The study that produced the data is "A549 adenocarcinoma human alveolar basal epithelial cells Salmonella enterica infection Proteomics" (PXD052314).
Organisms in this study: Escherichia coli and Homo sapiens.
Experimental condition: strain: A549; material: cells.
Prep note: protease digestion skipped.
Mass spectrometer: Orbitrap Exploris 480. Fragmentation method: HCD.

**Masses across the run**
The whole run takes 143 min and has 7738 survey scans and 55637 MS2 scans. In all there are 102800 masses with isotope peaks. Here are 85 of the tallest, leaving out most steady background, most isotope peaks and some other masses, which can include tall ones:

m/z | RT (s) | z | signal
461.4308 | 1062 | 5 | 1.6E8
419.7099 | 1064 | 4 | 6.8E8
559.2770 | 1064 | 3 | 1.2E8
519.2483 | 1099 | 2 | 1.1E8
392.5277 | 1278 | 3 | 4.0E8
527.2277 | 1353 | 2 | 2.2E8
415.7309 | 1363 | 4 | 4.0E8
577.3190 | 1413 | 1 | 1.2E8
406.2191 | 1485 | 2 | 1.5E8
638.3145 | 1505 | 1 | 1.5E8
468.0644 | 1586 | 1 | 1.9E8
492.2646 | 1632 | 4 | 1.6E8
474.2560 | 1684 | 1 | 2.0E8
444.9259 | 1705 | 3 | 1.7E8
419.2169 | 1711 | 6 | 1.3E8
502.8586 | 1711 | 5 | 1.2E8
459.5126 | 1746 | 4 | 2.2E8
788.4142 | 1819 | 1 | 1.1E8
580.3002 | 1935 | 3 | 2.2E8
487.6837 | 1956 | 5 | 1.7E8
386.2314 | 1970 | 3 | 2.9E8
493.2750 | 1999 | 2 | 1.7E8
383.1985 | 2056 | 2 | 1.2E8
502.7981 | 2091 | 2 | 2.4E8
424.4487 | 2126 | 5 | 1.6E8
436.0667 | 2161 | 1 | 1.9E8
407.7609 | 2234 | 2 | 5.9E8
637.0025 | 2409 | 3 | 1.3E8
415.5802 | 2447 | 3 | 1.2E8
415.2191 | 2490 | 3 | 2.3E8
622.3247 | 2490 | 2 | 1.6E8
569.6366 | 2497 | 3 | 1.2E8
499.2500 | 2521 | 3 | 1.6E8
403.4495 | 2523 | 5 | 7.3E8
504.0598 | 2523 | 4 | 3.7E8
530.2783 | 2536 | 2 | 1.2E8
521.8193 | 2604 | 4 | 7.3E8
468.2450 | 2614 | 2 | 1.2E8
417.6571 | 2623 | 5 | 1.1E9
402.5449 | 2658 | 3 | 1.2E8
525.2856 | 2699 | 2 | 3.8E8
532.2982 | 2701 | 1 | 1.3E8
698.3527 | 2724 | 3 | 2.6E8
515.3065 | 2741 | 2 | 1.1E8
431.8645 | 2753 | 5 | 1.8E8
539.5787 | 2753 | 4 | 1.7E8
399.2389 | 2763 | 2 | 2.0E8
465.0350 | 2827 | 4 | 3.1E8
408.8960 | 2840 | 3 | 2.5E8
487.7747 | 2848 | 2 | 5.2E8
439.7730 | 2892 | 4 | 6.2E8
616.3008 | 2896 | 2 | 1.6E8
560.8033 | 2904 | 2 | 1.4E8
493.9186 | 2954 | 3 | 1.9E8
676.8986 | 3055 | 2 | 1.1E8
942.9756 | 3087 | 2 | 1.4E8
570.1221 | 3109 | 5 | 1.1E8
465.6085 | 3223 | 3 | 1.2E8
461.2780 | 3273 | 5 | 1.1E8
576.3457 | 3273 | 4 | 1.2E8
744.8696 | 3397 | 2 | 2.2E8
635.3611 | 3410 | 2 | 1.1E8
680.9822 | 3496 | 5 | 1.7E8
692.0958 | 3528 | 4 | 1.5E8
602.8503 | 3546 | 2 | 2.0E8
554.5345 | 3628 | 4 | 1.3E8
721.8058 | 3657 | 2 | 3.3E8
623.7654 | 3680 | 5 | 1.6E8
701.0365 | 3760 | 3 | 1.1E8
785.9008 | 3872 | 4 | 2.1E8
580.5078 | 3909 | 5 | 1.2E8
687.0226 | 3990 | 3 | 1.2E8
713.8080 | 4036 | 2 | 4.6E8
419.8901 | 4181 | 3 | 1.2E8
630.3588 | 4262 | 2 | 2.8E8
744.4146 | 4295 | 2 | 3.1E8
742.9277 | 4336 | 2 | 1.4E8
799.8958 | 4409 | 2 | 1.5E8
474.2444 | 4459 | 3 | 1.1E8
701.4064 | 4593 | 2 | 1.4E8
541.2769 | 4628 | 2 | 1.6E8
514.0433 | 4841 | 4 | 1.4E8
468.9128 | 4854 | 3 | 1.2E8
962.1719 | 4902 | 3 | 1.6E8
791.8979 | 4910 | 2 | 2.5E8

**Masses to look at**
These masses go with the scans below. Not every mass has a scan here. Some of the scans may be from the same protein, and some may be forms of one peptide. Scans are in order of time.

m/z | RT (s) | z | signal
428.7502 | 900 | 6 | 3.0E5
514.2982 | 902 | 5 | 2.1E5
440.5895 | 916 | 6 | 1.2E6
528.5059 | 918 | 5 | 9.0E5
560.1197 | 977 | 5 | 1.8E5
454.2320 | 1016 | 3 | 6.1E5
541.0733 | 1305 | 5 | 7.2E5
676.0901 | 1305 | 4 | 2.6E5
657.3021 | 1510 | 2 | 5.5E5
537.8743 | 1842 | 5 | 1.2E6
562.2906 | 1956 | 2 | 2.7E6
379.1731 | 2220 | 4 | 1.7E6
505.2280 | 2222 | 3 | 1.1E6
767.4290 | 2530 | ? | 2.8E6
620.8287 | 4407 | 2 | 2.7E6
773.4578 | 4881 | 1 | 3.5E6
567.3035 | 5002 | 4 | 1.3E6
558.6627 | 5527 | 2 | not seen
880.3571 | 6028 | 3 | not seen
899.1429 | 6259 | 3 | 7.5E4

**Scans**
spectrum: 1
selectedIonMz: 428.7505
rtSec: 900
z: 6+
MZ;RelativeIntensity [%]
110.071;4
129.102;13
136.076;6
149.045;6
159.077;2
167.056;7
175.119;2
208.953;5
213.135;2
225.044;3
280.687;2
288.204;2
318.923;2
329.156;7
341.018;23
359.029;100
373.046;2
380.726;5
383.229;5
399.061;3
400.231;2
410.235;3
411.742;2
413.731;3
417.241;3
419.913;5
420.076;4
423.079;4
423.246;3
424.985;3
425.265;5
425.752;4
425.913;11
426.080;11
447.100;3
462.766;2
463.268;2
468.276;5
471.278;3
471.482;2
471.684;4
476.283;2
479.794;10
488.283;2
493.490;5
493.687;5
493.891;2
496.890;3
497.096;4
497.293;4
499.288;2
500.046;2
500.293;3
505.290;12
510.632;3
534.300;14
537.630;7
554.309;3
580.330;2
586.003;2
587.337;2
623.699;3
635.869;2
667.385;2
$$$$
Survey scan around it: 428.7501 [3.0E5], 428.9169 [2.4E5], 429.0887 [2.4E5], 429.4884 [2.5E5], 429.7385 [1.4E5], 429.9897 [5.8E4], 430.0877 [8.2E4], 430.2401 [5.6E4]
Fragment matches:
mz,ion
288.204,y(2)+ +RL
425.265,y(3)+ +H
213.135,y(3)++
554.309,y(4)+ +E
667.385,y(5)+ +L
462.766,y(7)++ +KE
586.003,y(13)+++
623.699,y(14)+++ +I
463.268,b(11)+++
425.752,precursor-H2O^6
425.913,precursor-NH3^6
110.071,imm. H
136.076,imm. Y
426.080,precursor-NH3^6 13C
Candidate peptides:
1) SQRQAKIQRYKQKKELEHRL - 90%

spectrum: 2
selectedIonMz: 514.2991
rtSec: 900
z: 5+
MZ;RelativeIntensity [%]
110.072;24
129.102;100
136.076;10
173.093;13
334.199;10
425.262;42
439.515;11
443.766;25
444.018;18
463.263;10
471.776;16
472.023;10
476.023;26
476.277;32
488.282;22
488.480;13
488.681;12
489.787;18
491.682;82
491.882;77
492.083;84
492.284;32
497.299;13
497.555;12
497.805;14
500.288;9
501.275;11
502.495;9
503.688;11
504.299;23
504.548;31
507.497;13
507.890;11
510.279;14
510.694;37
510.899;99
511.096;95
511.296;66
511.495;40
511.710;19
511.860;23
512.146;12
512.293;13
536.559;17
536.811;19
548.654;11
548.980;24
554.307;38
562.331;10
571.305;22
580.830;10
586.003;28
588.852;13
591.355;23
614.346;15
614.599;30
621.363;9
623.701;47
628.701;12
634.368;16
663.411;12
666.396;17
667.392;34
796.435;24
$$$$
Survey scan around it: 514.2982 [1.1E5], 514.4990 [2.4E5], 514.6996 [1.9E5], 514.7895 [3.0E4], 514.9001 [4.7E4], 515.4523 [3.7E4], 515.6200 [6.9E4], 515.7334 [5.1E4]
The same neutral mass as scan 1, at another charge and at about the same time. The peaks in common include scan 1's b(11)+++, y(3)+, y(4)+, y(5)+, y(13)+++ and y(14)+++.
Fragment matches:
mz,ion
425.262,y(3)+ +HRL
554.307,y(4)+ +E
667.392,y(5)+ +L
334.199,y(5)++
796.435,y(6)+ +E
586.003,y(13)+++
623.701,y(14)+++ +I
666.396,y(15)+++ +K
571.305,b(5)+
463.263,b(11)+++
548.654,b(13)+++ +QK
591.355,b(14)+++ +K
634.368,b(15)+++ +E
510.694,precursor-H2O^5
510.899,precursor-NH3^5
110.072,imm. H
136.076,imm. Y
511.096,precursor-NH3^5 13C
511.296,precursor-NH3^5 13C2
511.495,precursor-NH3^5 13C3
Candidate peptides:
1) SQRQAKIQRYKQKKELEHRL - 90%

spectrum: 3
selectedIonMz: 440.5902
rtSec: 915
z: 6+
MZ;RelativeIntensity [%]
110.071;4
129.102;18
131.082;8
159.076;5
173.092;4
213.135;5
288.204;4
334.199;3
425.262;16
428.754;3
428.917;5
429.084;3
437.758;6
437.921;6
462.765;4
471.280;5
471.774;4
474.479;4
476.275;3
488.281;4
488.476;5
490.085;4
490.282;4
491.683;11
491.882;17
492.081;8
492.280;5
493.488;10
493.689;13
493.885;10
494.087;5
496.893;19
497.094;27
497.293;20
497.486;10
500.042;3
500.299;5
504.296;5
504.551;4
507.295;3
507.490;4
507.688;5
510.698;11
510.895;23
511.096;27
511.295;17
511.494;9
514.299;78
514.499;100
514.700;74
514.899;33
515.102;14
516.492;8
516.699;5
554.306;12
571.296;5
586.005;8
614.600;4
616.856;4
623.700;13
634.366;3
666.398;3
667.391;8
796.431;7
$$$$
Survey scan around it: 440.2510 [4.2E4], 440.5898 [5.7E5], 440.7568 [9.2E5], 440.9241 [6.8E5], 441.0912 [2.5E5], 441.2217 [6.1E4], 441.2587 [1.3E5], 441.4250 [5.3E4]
Against scan 1, this peptide measures about 71.04 Da heavier. The peaks in common include scan 1's y(2)+, y(3)+, y(3)++, y(4)+, y(5)+, y(7)++, y(13)+++ and y(14)+++.
Fragment matches:
mz,ion
288.204,y(2)+ +RL
425.262,y(3)+ +H
213.135,y(3)++
554.306,y(4)+ +E
667.391,y(5)+ +L
334.199,y(5)++
796.431,y(6)+ +E
462.765,y(7)++ +K
586.005,y(13)+++
623.700,y(14)+++ +I
666.398,y(15)+++ +K
428.754,y(20)^6
159.076,b(2)+ +AS
571.296,b(5)+ +QRQ
131.082,a(2)+
110.071,imm. H
Candidate peptides:
1) ASQRQAKIQRYKQKKELEHRL - 99%

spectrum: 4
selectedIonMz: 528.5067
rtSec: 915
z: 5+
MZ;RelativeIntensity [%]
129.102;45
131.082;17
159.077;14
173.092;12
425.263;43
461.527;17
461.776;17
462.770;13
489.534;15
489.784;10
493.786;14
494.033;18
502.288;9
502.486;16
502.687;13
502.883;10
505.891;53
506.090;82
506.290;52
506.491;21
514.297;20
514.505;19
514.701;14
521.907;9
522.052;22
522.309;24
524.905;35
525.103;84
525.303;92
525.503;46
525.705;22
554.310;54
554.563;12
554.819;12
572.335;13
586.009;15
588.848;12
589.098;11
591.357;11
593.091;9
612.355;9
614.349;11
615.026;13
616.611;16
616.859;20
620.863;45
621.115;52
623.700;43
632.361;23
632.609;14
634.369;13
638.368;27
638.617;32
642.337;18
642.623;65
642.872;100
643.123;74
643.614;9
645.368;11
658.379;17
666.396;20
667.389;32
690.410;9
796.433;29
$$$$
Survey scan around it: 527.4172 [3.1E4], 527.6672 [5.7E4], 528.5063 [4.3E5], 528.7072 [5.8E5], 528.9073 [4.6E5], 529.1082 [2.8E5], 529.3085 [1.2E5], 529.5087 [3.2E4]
Same neutral mass as scan 3, at another charge and at about the same time. Shared peaks include scan 3's y(3)+, y(4)+, y(5)+, y(6)+, y(7)++, y(13)+++, y(14)+++ and y(15)+++.
Fragment matches:
mz,ion
425.263,y(3)+ +HRL
554.310,y(4)+ +E
667.389,y(5)+ +L
796.433,y(6)+ +E
462.770,y(7)++ +K
586.009,y(13)+++
623.700,y(14)+++ +I
666.396,y(15)+++ +K
514.297,y(20)^5
159.077,b(2)+ +AS
642.337,b(6)+
506.290,b(9)++ +KIQ
572.335,b(14)+++
615.026,b(15)+++ +K
131.082,a(2)+
524.905,precursor-H2O^5
525.103,precursor-NH3^5
525.303,precursor-NH3^5 13C
525.503,precursor-NH3^5 13C2
525.705,precursor-NH3^5 13C3
Candidate peptides:
1) ASQRQAKIQRYKQKKELEHRL - 99%

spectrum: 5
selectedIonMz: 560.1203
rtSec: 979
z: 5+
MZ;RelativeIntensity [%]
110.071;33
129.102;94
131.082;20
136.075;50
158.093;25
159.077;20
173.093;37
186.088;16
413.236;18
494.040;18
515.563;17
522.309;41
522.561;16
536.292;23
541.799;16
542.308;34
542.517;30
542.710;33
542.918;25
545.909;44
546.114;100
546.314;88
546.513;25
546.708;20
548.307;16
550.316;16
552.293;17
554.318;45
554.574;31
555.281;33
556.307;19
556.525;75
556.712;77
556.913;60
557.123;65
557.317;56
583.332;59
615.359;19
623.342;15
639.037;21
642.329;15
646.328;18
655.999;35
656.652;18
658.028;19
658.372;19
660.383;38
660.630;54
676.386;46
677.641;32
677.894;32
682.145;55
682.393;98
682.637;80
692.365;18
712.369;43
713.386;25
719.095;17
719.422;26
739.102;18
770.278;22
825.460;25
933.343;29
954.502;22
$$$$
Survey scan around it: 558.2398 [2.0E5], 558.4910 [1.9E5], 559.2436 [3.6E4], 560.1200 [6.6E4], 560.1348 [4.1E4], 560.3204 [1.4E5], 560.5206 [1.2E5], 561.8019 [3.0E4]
Compared with scan 3, this peptide measures about 158.07 Da heavier. Recurring here: scan 3's b(2)+. Moved by the same mass, divided by the ion's charge: scan 3's y(3)+ to 583.332 (y(5)+ here), y(4)+ to 712.369 (y(6)+ here), y(5)+ to 825.460 (y(7)+ here), y(5)++ to 413.236 (y(7)++ here), y(6)+ to 954.502 (y(8)+ here).
Fragment matches:
mz,ion
583.332,y(5)+
712.369,y(6)+ +E
825.460,y(7)+ +L
413.236,y(7)++
954.502,y(8)+ +E
541.799,y(9)++ +K
676.386,y(16)+++
719.095,y(17)+++ +K
159.077,b(2)+ +AS
642.329,b(6)+
131.082,a(2)+
556.525,precursor-H2O^5
556.712,precursor-NH3^5
536.292,internal-LEHR
110.071,imm. H
136.075,imm. Y
556.913,precursor-NH3^5 13C
Candidate peptides:
1) ASQRQAKIQRYKQKKELEHRLSA - 90%

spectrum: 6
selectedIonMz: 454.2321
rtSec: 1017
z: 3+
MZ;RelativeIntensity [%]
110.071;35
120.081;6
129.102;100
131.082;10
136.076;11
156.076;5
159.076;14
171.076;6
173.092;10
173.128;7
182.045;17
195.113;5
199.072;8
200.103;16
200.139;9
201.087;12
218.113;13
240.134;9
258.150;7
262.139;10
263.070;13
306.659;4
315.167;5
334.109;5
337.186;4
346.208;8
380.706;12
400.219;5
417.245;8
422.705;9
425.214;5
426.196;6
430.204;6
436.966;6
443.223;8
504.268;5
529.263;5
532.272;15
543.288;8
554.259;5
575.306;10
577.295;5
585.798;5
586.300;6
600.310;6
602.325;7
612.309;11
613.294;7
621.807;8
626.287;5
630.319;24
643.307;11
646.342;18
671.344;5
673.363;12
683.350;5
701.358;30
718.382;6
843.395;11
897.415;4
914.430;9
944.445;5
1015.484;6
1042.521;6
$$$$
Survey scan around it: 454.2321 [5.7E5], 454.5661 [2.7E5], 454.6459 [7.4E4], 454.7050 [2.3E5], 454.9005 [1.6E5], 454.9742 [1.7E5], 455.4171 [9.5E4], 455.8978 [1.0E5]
Fragment matches:
mz,ion
218.113,y(2)+ +QA
346.208,y(3)+ +K
417.245,y(4)+ +A
532.272,y(5)+ +D
159.076,b(2)+ +TG
430.204,b(4)+ +DR
543.288,b(5)+ +I
630.319,b(6)+ +S
701.358,b(7)+ +A
944.445,b(9)+ +QD
1015.484,b(10)+ +A
200.103,y(2)-H2O+
201.087,y(2)-NH3+
400.219,y(4)-NH3+
643.307,y(6)-NH3+
621.807,y(12)-NH3++
612.309,b(6)-H2O+
613.294,b(6)-NH3+
306.659,b(6)-H2O++
683.350,b(7)-H2O+
131.082,a(2)+
602.325,a(6)+
673.363,a(7)+
315.167,internal-DAK
443.223,internal-QDAK
Candidate peptides:
1) TGDRISAQDAKQA - 99%

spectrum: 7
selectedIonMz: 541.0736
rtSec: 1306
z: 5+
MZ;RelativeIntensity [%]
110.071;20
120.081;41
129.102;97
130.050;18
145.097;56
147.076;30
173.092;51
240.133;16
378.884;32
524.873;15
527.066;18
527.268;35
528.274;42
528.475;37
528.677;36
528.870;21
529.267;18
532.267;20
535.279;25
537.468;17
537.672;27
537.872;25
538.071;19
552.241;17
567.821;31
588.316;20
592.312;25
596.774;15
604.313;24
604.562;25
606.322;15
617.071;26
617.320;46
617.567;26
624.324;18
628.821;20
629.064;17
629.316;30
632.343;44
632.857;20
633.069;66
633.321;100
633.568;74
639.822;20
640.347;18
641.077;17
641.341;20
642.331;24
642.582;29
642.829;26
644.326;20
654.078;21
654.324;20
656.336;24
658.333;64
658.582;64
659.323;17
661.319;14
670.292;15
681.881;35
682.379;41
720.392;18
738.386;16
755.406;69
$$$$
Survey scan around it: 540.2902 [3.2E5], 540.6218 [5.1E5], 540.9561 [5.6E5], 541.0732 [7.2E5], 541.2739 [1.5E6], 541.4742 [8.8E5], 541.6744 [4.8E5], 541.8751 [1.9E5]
Fragment matches:
mz,ion
147.076,y(1)+ +Q
567.821,y(9)++
378.884,y(9)+++
632.343,y(10)++ +E
681.881,y(11)++ +V
755.406,y(12)++ +F
629.316,y(16)+++
173.092,b(2)+ +AT
596.774,b(11)++
670.292,b(12)++ +F
130.050,y(1)-NH3+
552.241,b(10)-H2O++
145.097,a(2)+
528.274,precursor-CH4SO^5
537.468,precursor-H2O^5
537.672,precursor-NH3^5
120.081,imm. F
528.475,precursor-CH4SO^5 13C
528.677,precursor-CH4SO^5 13C2
537.872,precursor-NH3^5 13C
538.071,precursor-NH3^5 13C2
682.379,y(11)++ 13C
Candidate peptides:
1) ATDDRKEGM(+15.99)TAFVEKRKANFKDQ - 90%

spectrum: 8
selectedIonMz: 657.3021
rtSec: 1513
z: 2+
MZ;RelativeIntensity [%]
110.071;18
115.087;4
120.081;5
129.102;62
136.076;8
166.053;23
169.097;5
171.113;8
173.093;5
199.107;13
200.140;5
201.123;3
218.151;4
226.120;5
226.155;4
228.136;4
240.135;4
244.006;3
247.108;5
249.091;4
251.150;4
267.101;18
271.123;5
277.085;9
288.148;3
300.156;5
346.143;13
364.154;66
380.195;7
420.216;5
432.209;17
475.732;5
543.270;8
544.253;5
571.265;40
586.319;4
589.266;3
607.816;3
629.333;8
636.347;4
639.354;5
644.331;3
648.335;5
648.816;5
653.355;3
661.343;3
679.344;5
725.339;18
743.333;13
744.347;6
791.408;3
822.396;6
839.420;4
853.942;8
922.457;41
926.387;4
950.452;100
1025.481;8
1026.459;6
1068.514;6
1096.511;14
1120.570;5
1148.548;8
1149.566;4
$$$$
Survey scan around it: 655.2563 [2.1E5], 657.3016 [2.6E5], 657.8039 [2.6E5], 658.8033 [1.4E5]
Fragment matches:
mz,ion
166.053,y(1)+ +M(+15.99)
267.101,y(2)+ +T
364.154,y(3)+ +P
589.266,y(5)+ +PQ
743.333,y(7)+ +PG
1026.459,y(10)+ +GPE
288.148,b(2)+ +MR
571.265,b(5)+ +GPE
725.339,b(7)+ +PG
822.396,b(8)+ +P
950.452,b(9)+ +Q
475.732,b(9)++
1148.548,b(11)+ +PT
249.091,y(2)-H2O+
300.156,y(3)-CH4SO+
346.143,y(3)-H2O+
679.344,y(7)-CH4SO+
271.123,b(2)-NH3+
543.270,a(5)+
922.457,a(9)+
171.113,internal-PT-CO
199.107,internal-PT
226.120,internal-PQ
380.195,internal-PGPQ
Candidate peptides:
1) MRGPEPGPQPTM(+15.99) - 99%

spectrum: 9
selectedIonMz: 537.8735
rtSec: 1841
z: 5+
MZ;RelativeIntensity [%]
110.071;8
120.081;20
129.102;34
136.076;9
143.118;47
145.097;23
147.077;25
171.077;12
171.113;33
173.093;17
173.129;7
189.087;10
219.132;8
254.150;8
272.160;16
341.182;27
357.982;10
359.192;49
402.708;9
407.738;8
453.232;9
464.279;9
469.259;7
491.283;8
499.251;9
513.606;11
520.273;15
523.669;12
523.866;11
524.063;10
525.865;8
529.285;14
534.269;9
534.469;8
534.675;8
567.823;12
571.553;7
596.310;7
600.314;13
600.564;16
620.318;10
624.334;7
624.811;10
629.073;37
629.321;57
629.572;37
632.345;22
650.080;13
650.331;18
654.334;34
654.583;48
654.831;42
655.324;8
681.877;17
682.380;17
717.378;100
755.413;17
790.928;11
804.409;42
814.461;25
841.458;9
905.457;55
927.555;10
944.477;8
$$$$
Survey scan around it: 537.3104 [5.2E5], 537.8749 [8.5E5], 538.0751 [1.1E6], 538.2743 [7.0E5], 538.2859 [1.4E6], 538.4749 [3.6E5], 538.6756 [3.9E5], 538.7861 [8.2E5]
Compared with scan 7, the neutral mass is about 16.00 Da lighter. The peaks in common include scan 7's b(2)+, y(1)+, y(9)++, y(10)++, y(11)++ and y(12)++.
Fragment matches:
mz,ion
147.077,y(1)+ +Q
567.823,y(9)++
632.345,y(10)++ +E
681.877,y(11)++ +V
755.413,y(12)++ +F
790.928,y(13)++ +A
841.458,y(14)++ +T
523.669,y(22)^5
173.093,b(2)+ +AT
145.097,a(2)+
534.269,precursor-H2O^5
534.469,precursor-NH3^5
120.081,imm. F
523.866,y(22)^5 13C
524.063,y(22)^5 13C2
682.380,y(11)++ 13C
Candidate peptides:
1) ATDDRKEGMTAFVEKRKANFKDQ - 90%
Another precursor seems to contribute: GITSPEGSKSI, charge 2, m/z 538.29; its peaks: b(2)+ 171.113, y(2)+ 219.132, b(3)+ 272.160, b(4)+ 359.192, y(5)+ 491.283, y(7)+ 717.378, y(8)+ 804.409, y(9)+ 905.457

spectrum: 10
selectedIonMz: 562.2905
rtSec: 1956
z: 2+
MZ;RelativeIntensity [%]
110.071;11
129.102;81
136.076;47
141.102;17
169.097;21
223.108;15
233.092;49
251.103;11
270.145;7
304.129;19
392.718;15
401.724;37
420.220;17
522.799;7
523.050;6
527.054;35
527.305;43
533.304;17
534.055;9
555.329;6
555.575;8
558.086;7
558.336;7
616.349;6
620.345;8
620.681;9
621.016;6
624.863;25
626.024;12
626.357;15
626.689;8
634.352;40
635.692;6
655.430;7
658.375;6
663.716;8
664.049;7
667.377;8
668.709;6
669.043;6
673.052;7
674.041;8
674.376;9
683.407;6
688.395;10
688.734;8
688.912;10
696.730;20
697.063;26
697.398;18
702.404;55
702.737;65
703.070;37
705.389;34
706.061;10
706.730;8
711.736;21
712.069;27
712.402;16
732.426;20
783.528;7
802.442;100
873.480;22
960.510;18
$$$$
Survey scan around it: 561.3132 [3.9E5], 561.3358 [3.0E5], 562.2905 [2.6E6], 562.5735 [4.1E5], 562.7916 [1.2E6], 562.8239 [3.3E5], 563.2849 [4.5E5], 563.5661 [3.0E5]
Fragment matches:
mz,ion
420.220,y(4)+
533.304,y(5)+ +L
634.352,y(6)+ +T
705.389,y(7)+ +A
802.442,y(8)+ +P
401.724,y(8)++
873.480,y(9)+ +A
960.510,y(10)+ +S
251.103,b(2)+ +YS
392.718,y(8)-H2O++
233.092,b(2)-H2O+
304.129,b(3)-H2O+
223.108,a(2)+
270.145,internal-PAT
136.076,imm. Y
Candidate peptides:
1) YSAPATLSSRA - 99%

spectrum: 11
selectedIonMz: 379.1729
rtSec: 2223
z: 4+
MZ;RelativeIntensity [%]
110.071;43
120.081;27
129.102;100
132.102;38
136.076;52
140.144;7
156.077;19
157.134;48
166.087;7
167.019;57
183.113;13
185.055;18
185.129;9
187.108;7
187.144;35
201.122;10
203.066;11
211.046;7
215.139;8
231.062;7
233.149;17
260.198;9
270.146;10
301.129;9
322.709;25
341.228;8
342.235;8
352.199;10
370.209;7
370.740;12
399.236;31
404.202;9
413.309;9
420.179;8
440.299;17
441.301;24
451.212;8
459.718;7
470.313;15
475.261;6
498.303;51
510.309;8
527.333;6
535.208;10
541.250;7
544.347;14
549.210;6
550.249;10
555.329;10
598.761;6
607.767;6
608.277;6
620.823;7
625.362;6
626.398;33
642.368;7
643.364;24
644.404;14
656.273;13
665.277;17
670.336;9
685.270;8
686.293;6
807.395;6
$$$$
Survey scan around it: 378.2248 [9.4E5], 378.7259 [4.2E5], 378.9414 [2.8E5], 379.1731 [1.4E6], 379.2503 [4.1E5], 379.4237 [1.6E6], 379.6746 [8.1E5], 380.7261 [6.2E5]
Fragment matches:
mz,ion
132.102,y(1)+ +L
233.149,y(2)+ +T
370.209,y(3)+ +H
670.336,y(5)+ +HY
807.395,y(6)+ +H
404.202,y(6)++
550.249,y(8)++ +YE
607.767,y(9)++ +D
665.277,y(10)++ +D
185.129,b(2)+ +AL
215.139,y(2)-H2O+
352.199,y(3)-H2O+
459.718,y(7)-H2O++
541.250,y(8)-H2O++
598.761,y(9)-H2O++
656.273,y(10)-H2O++
157.134,a(2)+
110.071,imm. H
136.076,imm. Y
Candidate peptides:
1) ALDDYEHHYHTL - 99%

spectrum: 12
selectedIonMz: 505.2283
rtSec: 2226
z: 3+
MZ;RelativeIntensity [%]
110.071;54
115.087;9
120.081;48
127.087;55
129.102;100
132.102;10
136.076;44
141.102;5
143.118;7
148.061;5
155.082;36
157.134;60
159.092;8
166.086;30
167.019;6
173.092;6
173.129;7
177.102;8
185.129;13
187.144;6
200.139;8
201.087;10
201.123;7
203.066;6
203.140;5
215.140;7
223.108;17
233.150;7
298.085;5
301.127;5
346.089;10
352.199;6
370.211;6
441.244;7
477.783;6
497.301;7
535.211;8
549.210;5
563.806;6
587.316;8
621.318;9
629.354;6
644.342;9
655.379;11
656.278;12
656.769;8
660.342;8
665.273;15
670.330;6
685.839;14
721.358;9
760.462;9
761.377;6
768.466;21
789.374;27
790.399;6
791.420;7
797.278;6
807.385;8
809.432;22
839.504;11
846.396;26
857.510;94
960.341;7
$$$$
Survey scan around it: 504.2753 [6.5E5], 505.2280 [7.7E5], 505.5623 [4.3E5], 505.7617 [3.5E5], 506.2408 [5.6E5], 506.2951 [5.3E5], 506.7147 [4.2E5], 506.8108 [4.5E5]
Same neutral mass as scan 11, at another charge and at about the same time. Recurring here: that scan's b(2)+, y(1)+, y(2)+, y(3)+, y(5)+, y(6)+ and y(10)++.
Fragment matches:
mz,ion
132.102,y(1)+ +L
233.150,y(2)+ +T
370.211,y(3)+ +H
670.330,y(5)+ +HY
807.385,y(6)+ +H
665.273,y(10)++
185.129,b(2)+ +AL
215.140,y(2)-H2O+
352.199,y(3)-H2O+
789.374,y(6)-H2O+
656.278,y(10)-H2O++
157.134,a(2)+
110.071,imm. H
136.076,imm. Y
Candidate peptides:
1) ALDDYEHHYHTL - 99%

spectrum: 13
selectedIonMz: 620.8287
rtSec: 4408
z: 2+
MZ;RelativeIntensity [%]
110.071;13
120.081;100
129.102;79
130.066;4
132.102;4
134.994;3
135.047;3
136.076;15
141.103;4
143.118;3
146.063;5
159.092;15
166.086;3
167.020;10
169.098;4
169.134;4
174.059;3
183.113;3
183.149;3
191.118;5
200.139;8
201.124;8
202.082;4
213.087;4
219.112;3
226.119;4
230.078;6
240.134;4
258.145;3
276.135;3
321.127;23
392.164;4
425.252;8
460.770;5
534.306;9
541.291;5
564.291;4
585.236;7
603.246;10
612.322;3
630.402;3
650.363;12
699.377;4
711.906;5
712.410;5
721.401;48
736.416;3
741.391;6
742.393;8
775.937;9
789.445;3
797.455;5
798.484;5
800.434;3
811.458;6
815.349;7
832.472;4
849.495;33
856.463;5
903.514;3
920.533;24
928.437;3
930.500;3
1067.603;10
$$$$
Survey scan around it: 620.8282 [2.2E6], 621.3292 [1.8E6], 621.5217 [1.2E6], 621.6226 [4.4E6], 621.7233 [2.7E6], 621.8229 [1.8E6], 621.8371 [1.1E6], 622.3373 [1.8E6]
Fragment matches:
mz,ion
132.102,y(1)+ +L
650.363,y(5)+
721.401,y(6)+ +A
849.495,y(7)+ +K
425.252,y(7)++
920.533,y(8)+ +A
460.770,y(8)++
1067.603,y(9)+ +F
534.306,y(9)++
174.059,b(1)+ +(+42.01)-M
321.127,b(2)+ +F
392.164,b(3)+ +A
832.472,y(7)-NH3+
903.514,y(8)-NH3+
146.063,a(1)+
612.322,precursor-NH3++
191.118,internal-FA-CO
200.139,internal-AK
219.112,internal-FA
120.081,imm. F
Candidate peptides:
1) (+42.01)-MFAKATRNFL - 99%

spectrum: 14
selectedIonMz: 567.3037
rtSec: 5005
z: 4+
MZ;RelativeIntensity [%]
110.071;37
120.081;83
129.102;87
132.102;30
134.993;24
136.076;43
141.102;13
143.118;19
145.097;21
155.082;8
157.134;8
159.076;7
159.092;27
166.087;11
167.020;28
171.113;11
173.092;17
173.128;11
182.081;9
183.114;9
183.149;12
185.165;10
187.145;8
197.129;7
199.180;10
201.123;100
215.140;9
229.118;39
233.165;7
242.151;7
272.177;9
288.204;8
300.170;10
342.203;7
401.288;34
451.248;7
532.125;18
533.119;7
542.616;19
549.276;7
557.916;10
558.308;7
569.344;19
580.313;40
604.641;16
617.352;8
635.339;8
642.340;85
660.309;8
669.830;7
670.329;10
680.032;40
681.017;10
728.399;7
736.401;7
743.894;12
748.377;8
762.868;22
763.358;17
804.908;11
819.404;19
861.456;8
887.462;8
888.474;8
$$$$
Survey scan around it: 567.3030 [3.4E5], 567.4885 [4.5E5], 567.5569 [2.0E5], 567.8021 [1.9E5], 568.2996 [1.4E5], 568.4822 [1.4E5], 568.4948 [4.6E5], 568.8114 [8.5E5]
Fragment matches: none
Candidate peptides: unassigned

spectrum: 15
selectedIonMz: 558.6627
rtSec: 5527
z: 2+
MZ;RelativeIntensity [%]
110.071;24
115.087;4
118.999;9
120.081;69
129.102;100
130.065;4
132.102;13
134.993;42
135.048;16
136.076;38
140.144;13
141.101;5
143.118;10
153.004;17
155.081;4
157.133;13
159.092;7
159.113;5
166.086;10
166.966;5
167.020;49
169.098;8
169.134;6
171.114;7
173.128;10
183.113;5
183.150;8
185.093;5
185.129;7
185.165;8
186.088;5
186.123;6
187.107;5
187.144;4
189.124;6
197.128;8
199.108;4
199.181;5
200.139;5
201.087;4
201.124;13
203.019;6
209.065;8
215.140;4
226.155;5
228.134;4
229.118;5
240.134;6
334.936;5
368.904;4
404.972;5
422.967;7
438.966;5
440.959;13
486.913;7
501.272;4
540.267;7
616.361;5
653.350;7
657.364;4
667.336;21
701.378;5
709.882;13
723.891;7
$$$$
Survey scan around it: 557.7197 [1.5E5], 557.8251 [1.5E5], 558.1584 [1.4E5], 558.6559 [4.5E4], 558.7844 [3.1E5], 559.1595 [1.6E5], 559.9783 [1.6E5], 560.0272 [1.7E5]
Fragment matches: none
Candidate peptides: unknown

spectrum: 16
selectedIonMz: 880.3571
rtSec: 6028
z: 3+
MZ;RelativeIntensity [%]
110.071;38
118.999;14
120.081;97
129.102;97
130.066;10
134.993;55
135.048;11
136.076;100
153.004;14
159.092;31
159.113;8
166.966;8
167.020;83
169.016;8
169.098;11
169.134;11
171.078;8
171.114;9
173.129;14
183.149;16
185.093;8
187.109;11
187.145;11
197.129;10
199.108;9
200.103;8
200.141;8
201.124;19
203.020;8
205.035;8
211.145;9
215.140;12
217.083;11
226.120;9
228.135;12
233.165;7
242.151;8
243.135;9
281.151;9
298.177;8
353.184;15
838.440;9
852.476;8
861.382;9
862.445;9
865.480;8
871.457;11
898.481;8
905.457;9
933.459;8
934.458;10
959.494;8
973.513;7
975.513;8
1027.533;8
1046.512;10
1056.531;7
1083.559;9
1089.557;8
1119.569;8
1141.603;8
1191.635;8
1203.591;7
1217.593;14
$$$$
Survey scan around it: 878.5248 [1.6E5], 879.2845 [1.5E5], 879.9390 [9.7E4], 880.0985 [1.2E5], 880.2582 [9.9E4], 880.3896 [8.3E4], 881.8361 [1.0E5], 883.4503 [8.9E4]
Fragment matches: none
Candidate peptides: no reliable match

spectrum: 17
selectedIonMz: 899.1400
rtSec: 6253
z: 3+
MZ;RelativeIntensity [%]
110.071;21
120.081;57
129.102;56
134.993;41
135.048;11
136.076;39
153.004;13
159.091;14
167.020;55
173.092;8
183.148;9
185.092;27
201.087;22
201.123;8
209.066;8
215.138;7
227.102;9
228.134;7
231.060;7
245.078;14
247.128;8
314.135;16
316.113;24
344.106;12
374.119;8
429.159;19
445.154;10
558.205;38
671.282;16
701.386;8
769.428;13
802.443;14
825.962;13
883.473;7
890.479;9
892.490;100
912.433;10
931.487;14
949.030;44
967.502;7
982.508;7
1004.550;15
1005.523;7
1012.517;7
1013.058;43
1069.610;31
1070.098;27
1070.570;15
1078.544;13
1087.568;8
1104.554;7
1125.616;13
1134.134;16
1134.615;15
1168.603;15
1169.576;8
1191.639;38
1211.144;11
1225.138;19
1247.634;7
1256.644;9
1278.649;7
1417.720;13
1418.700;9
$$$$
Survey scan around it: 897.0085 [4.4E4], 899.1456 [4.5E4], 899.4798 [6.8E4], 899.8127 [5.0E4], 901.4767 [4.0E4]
Fragment matches:
mz,ion
247.128,y(2)+ +LD
701.386,y(6)+
802.443,y(7)+ +T
931.487,y(8)+ +E
1078.544,y(9)+ +F
1191.639,y(10)+ +L
1417.720,y(12)+ +PE
892.490,y(15)++ +PRL
949.030,y(16)++ +L
1013.058,y(17)++ +Q
1069.610,y(18)++ +L
1134.134,y(19)++ +E
185.092,b(2)+ +(+42.01)-AA
314.135,b(3)+ +E
429.159,b(4)+ +D
558.205,b(5)+ +E
671.282,b(6)+ +L
912.433,b(8)+ +QL
1278.649,b(11)+ +PRL
1104.554,b(19)++
1168.603,b(20)++ +Q
1225.138,b(21)++ +L
883.473,y(15)-H2O++
1004.550,y(17)-NH3++
1125.616,y(19)-NH3++
1247.634,y(21)-NH3++
173.092,internal-AE-CO
201.087,internal-AE
227.102,internal-PE
245.078,internal-ED
316.113,internal-AED
374.119,internal-EDE
445.154,internal-AEDE
120.081,imm. F
Candidate peptides:
1) (+42.01)-AAEDELQLPRLPELFETGRQLLD - 99%

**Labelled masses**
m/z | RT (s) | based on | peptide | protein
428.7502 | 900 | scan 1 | SQRQAKIQRYKQKKELEHRL | IGBP1
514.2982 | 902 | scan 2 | SQRQAKIQRYKQKKELEHRL | IGBP1
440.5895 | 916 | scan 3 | ASQRQAKIQRYKQKKELEHRL | IGBP1
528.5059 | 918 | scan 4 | ASQRQAKIQRYKQKKELEHRL | IGBP1
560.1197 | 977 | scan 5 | ASQRQAKIQRYKQKKELEHRLSA | IGBP1
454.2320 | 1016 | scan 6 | TGDRISAQDAKQA | ECHS1
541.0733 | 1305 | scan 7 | ATDDRKEGM(+15.99)TAFVEKRKANFKDQ | ECHS1
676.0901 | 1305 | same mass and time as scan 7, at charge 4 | ATDDRKEGM(+15.99)TAFVEKRKANFKDQ | ECHS1
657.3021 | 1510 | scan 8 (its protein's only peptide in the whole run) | MRGPEPGPQPTM(+15.99) | FAM98B (rests on one peptide)
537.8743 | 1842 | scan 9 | ATDDRKEGMTAFVEKRKANFKDQ | ECHS1
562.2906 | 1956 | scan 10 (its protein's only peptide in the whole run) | YSAPATLSSRA | PDLIM2 (rests on one peptide)
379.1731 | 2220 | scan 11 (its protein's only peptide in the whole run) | ALDDYEHHYHTL | ZNF511 (rests on one peptide)
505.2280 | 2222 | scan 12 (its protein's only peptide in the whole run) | ALDDYEHHYHTL | ZNF511 (rests on one peptide)
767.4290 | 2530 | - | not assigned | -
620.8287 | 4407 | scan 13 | (+42.01)-MFAKATRNFL | GSDME
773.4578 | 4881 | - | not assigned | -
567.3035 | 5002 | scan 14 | not assigned | -
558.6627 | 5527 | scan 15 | not assigned | -
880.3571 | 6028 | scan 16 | not assigned | -
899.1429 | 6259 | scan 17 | (+42.01)-AAEDELQLPRLPELFETGRQLLD | IGBP1

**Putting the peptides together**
- Scans 1, 2, 3, 4, 5 and 17: 4 peptides of Immunoglobulin-binding protein 1 (IGBP1, P78318). These scans cover residues 2-24 and 152-174 of its 339 residues.
- Scans 6, 7 and 9: 2 peptides of Enoyl-CoA hydratase, mitochondrial (ECHS1, P30084). These scans cover residues 194-206 and 268-290 of its 290 residues.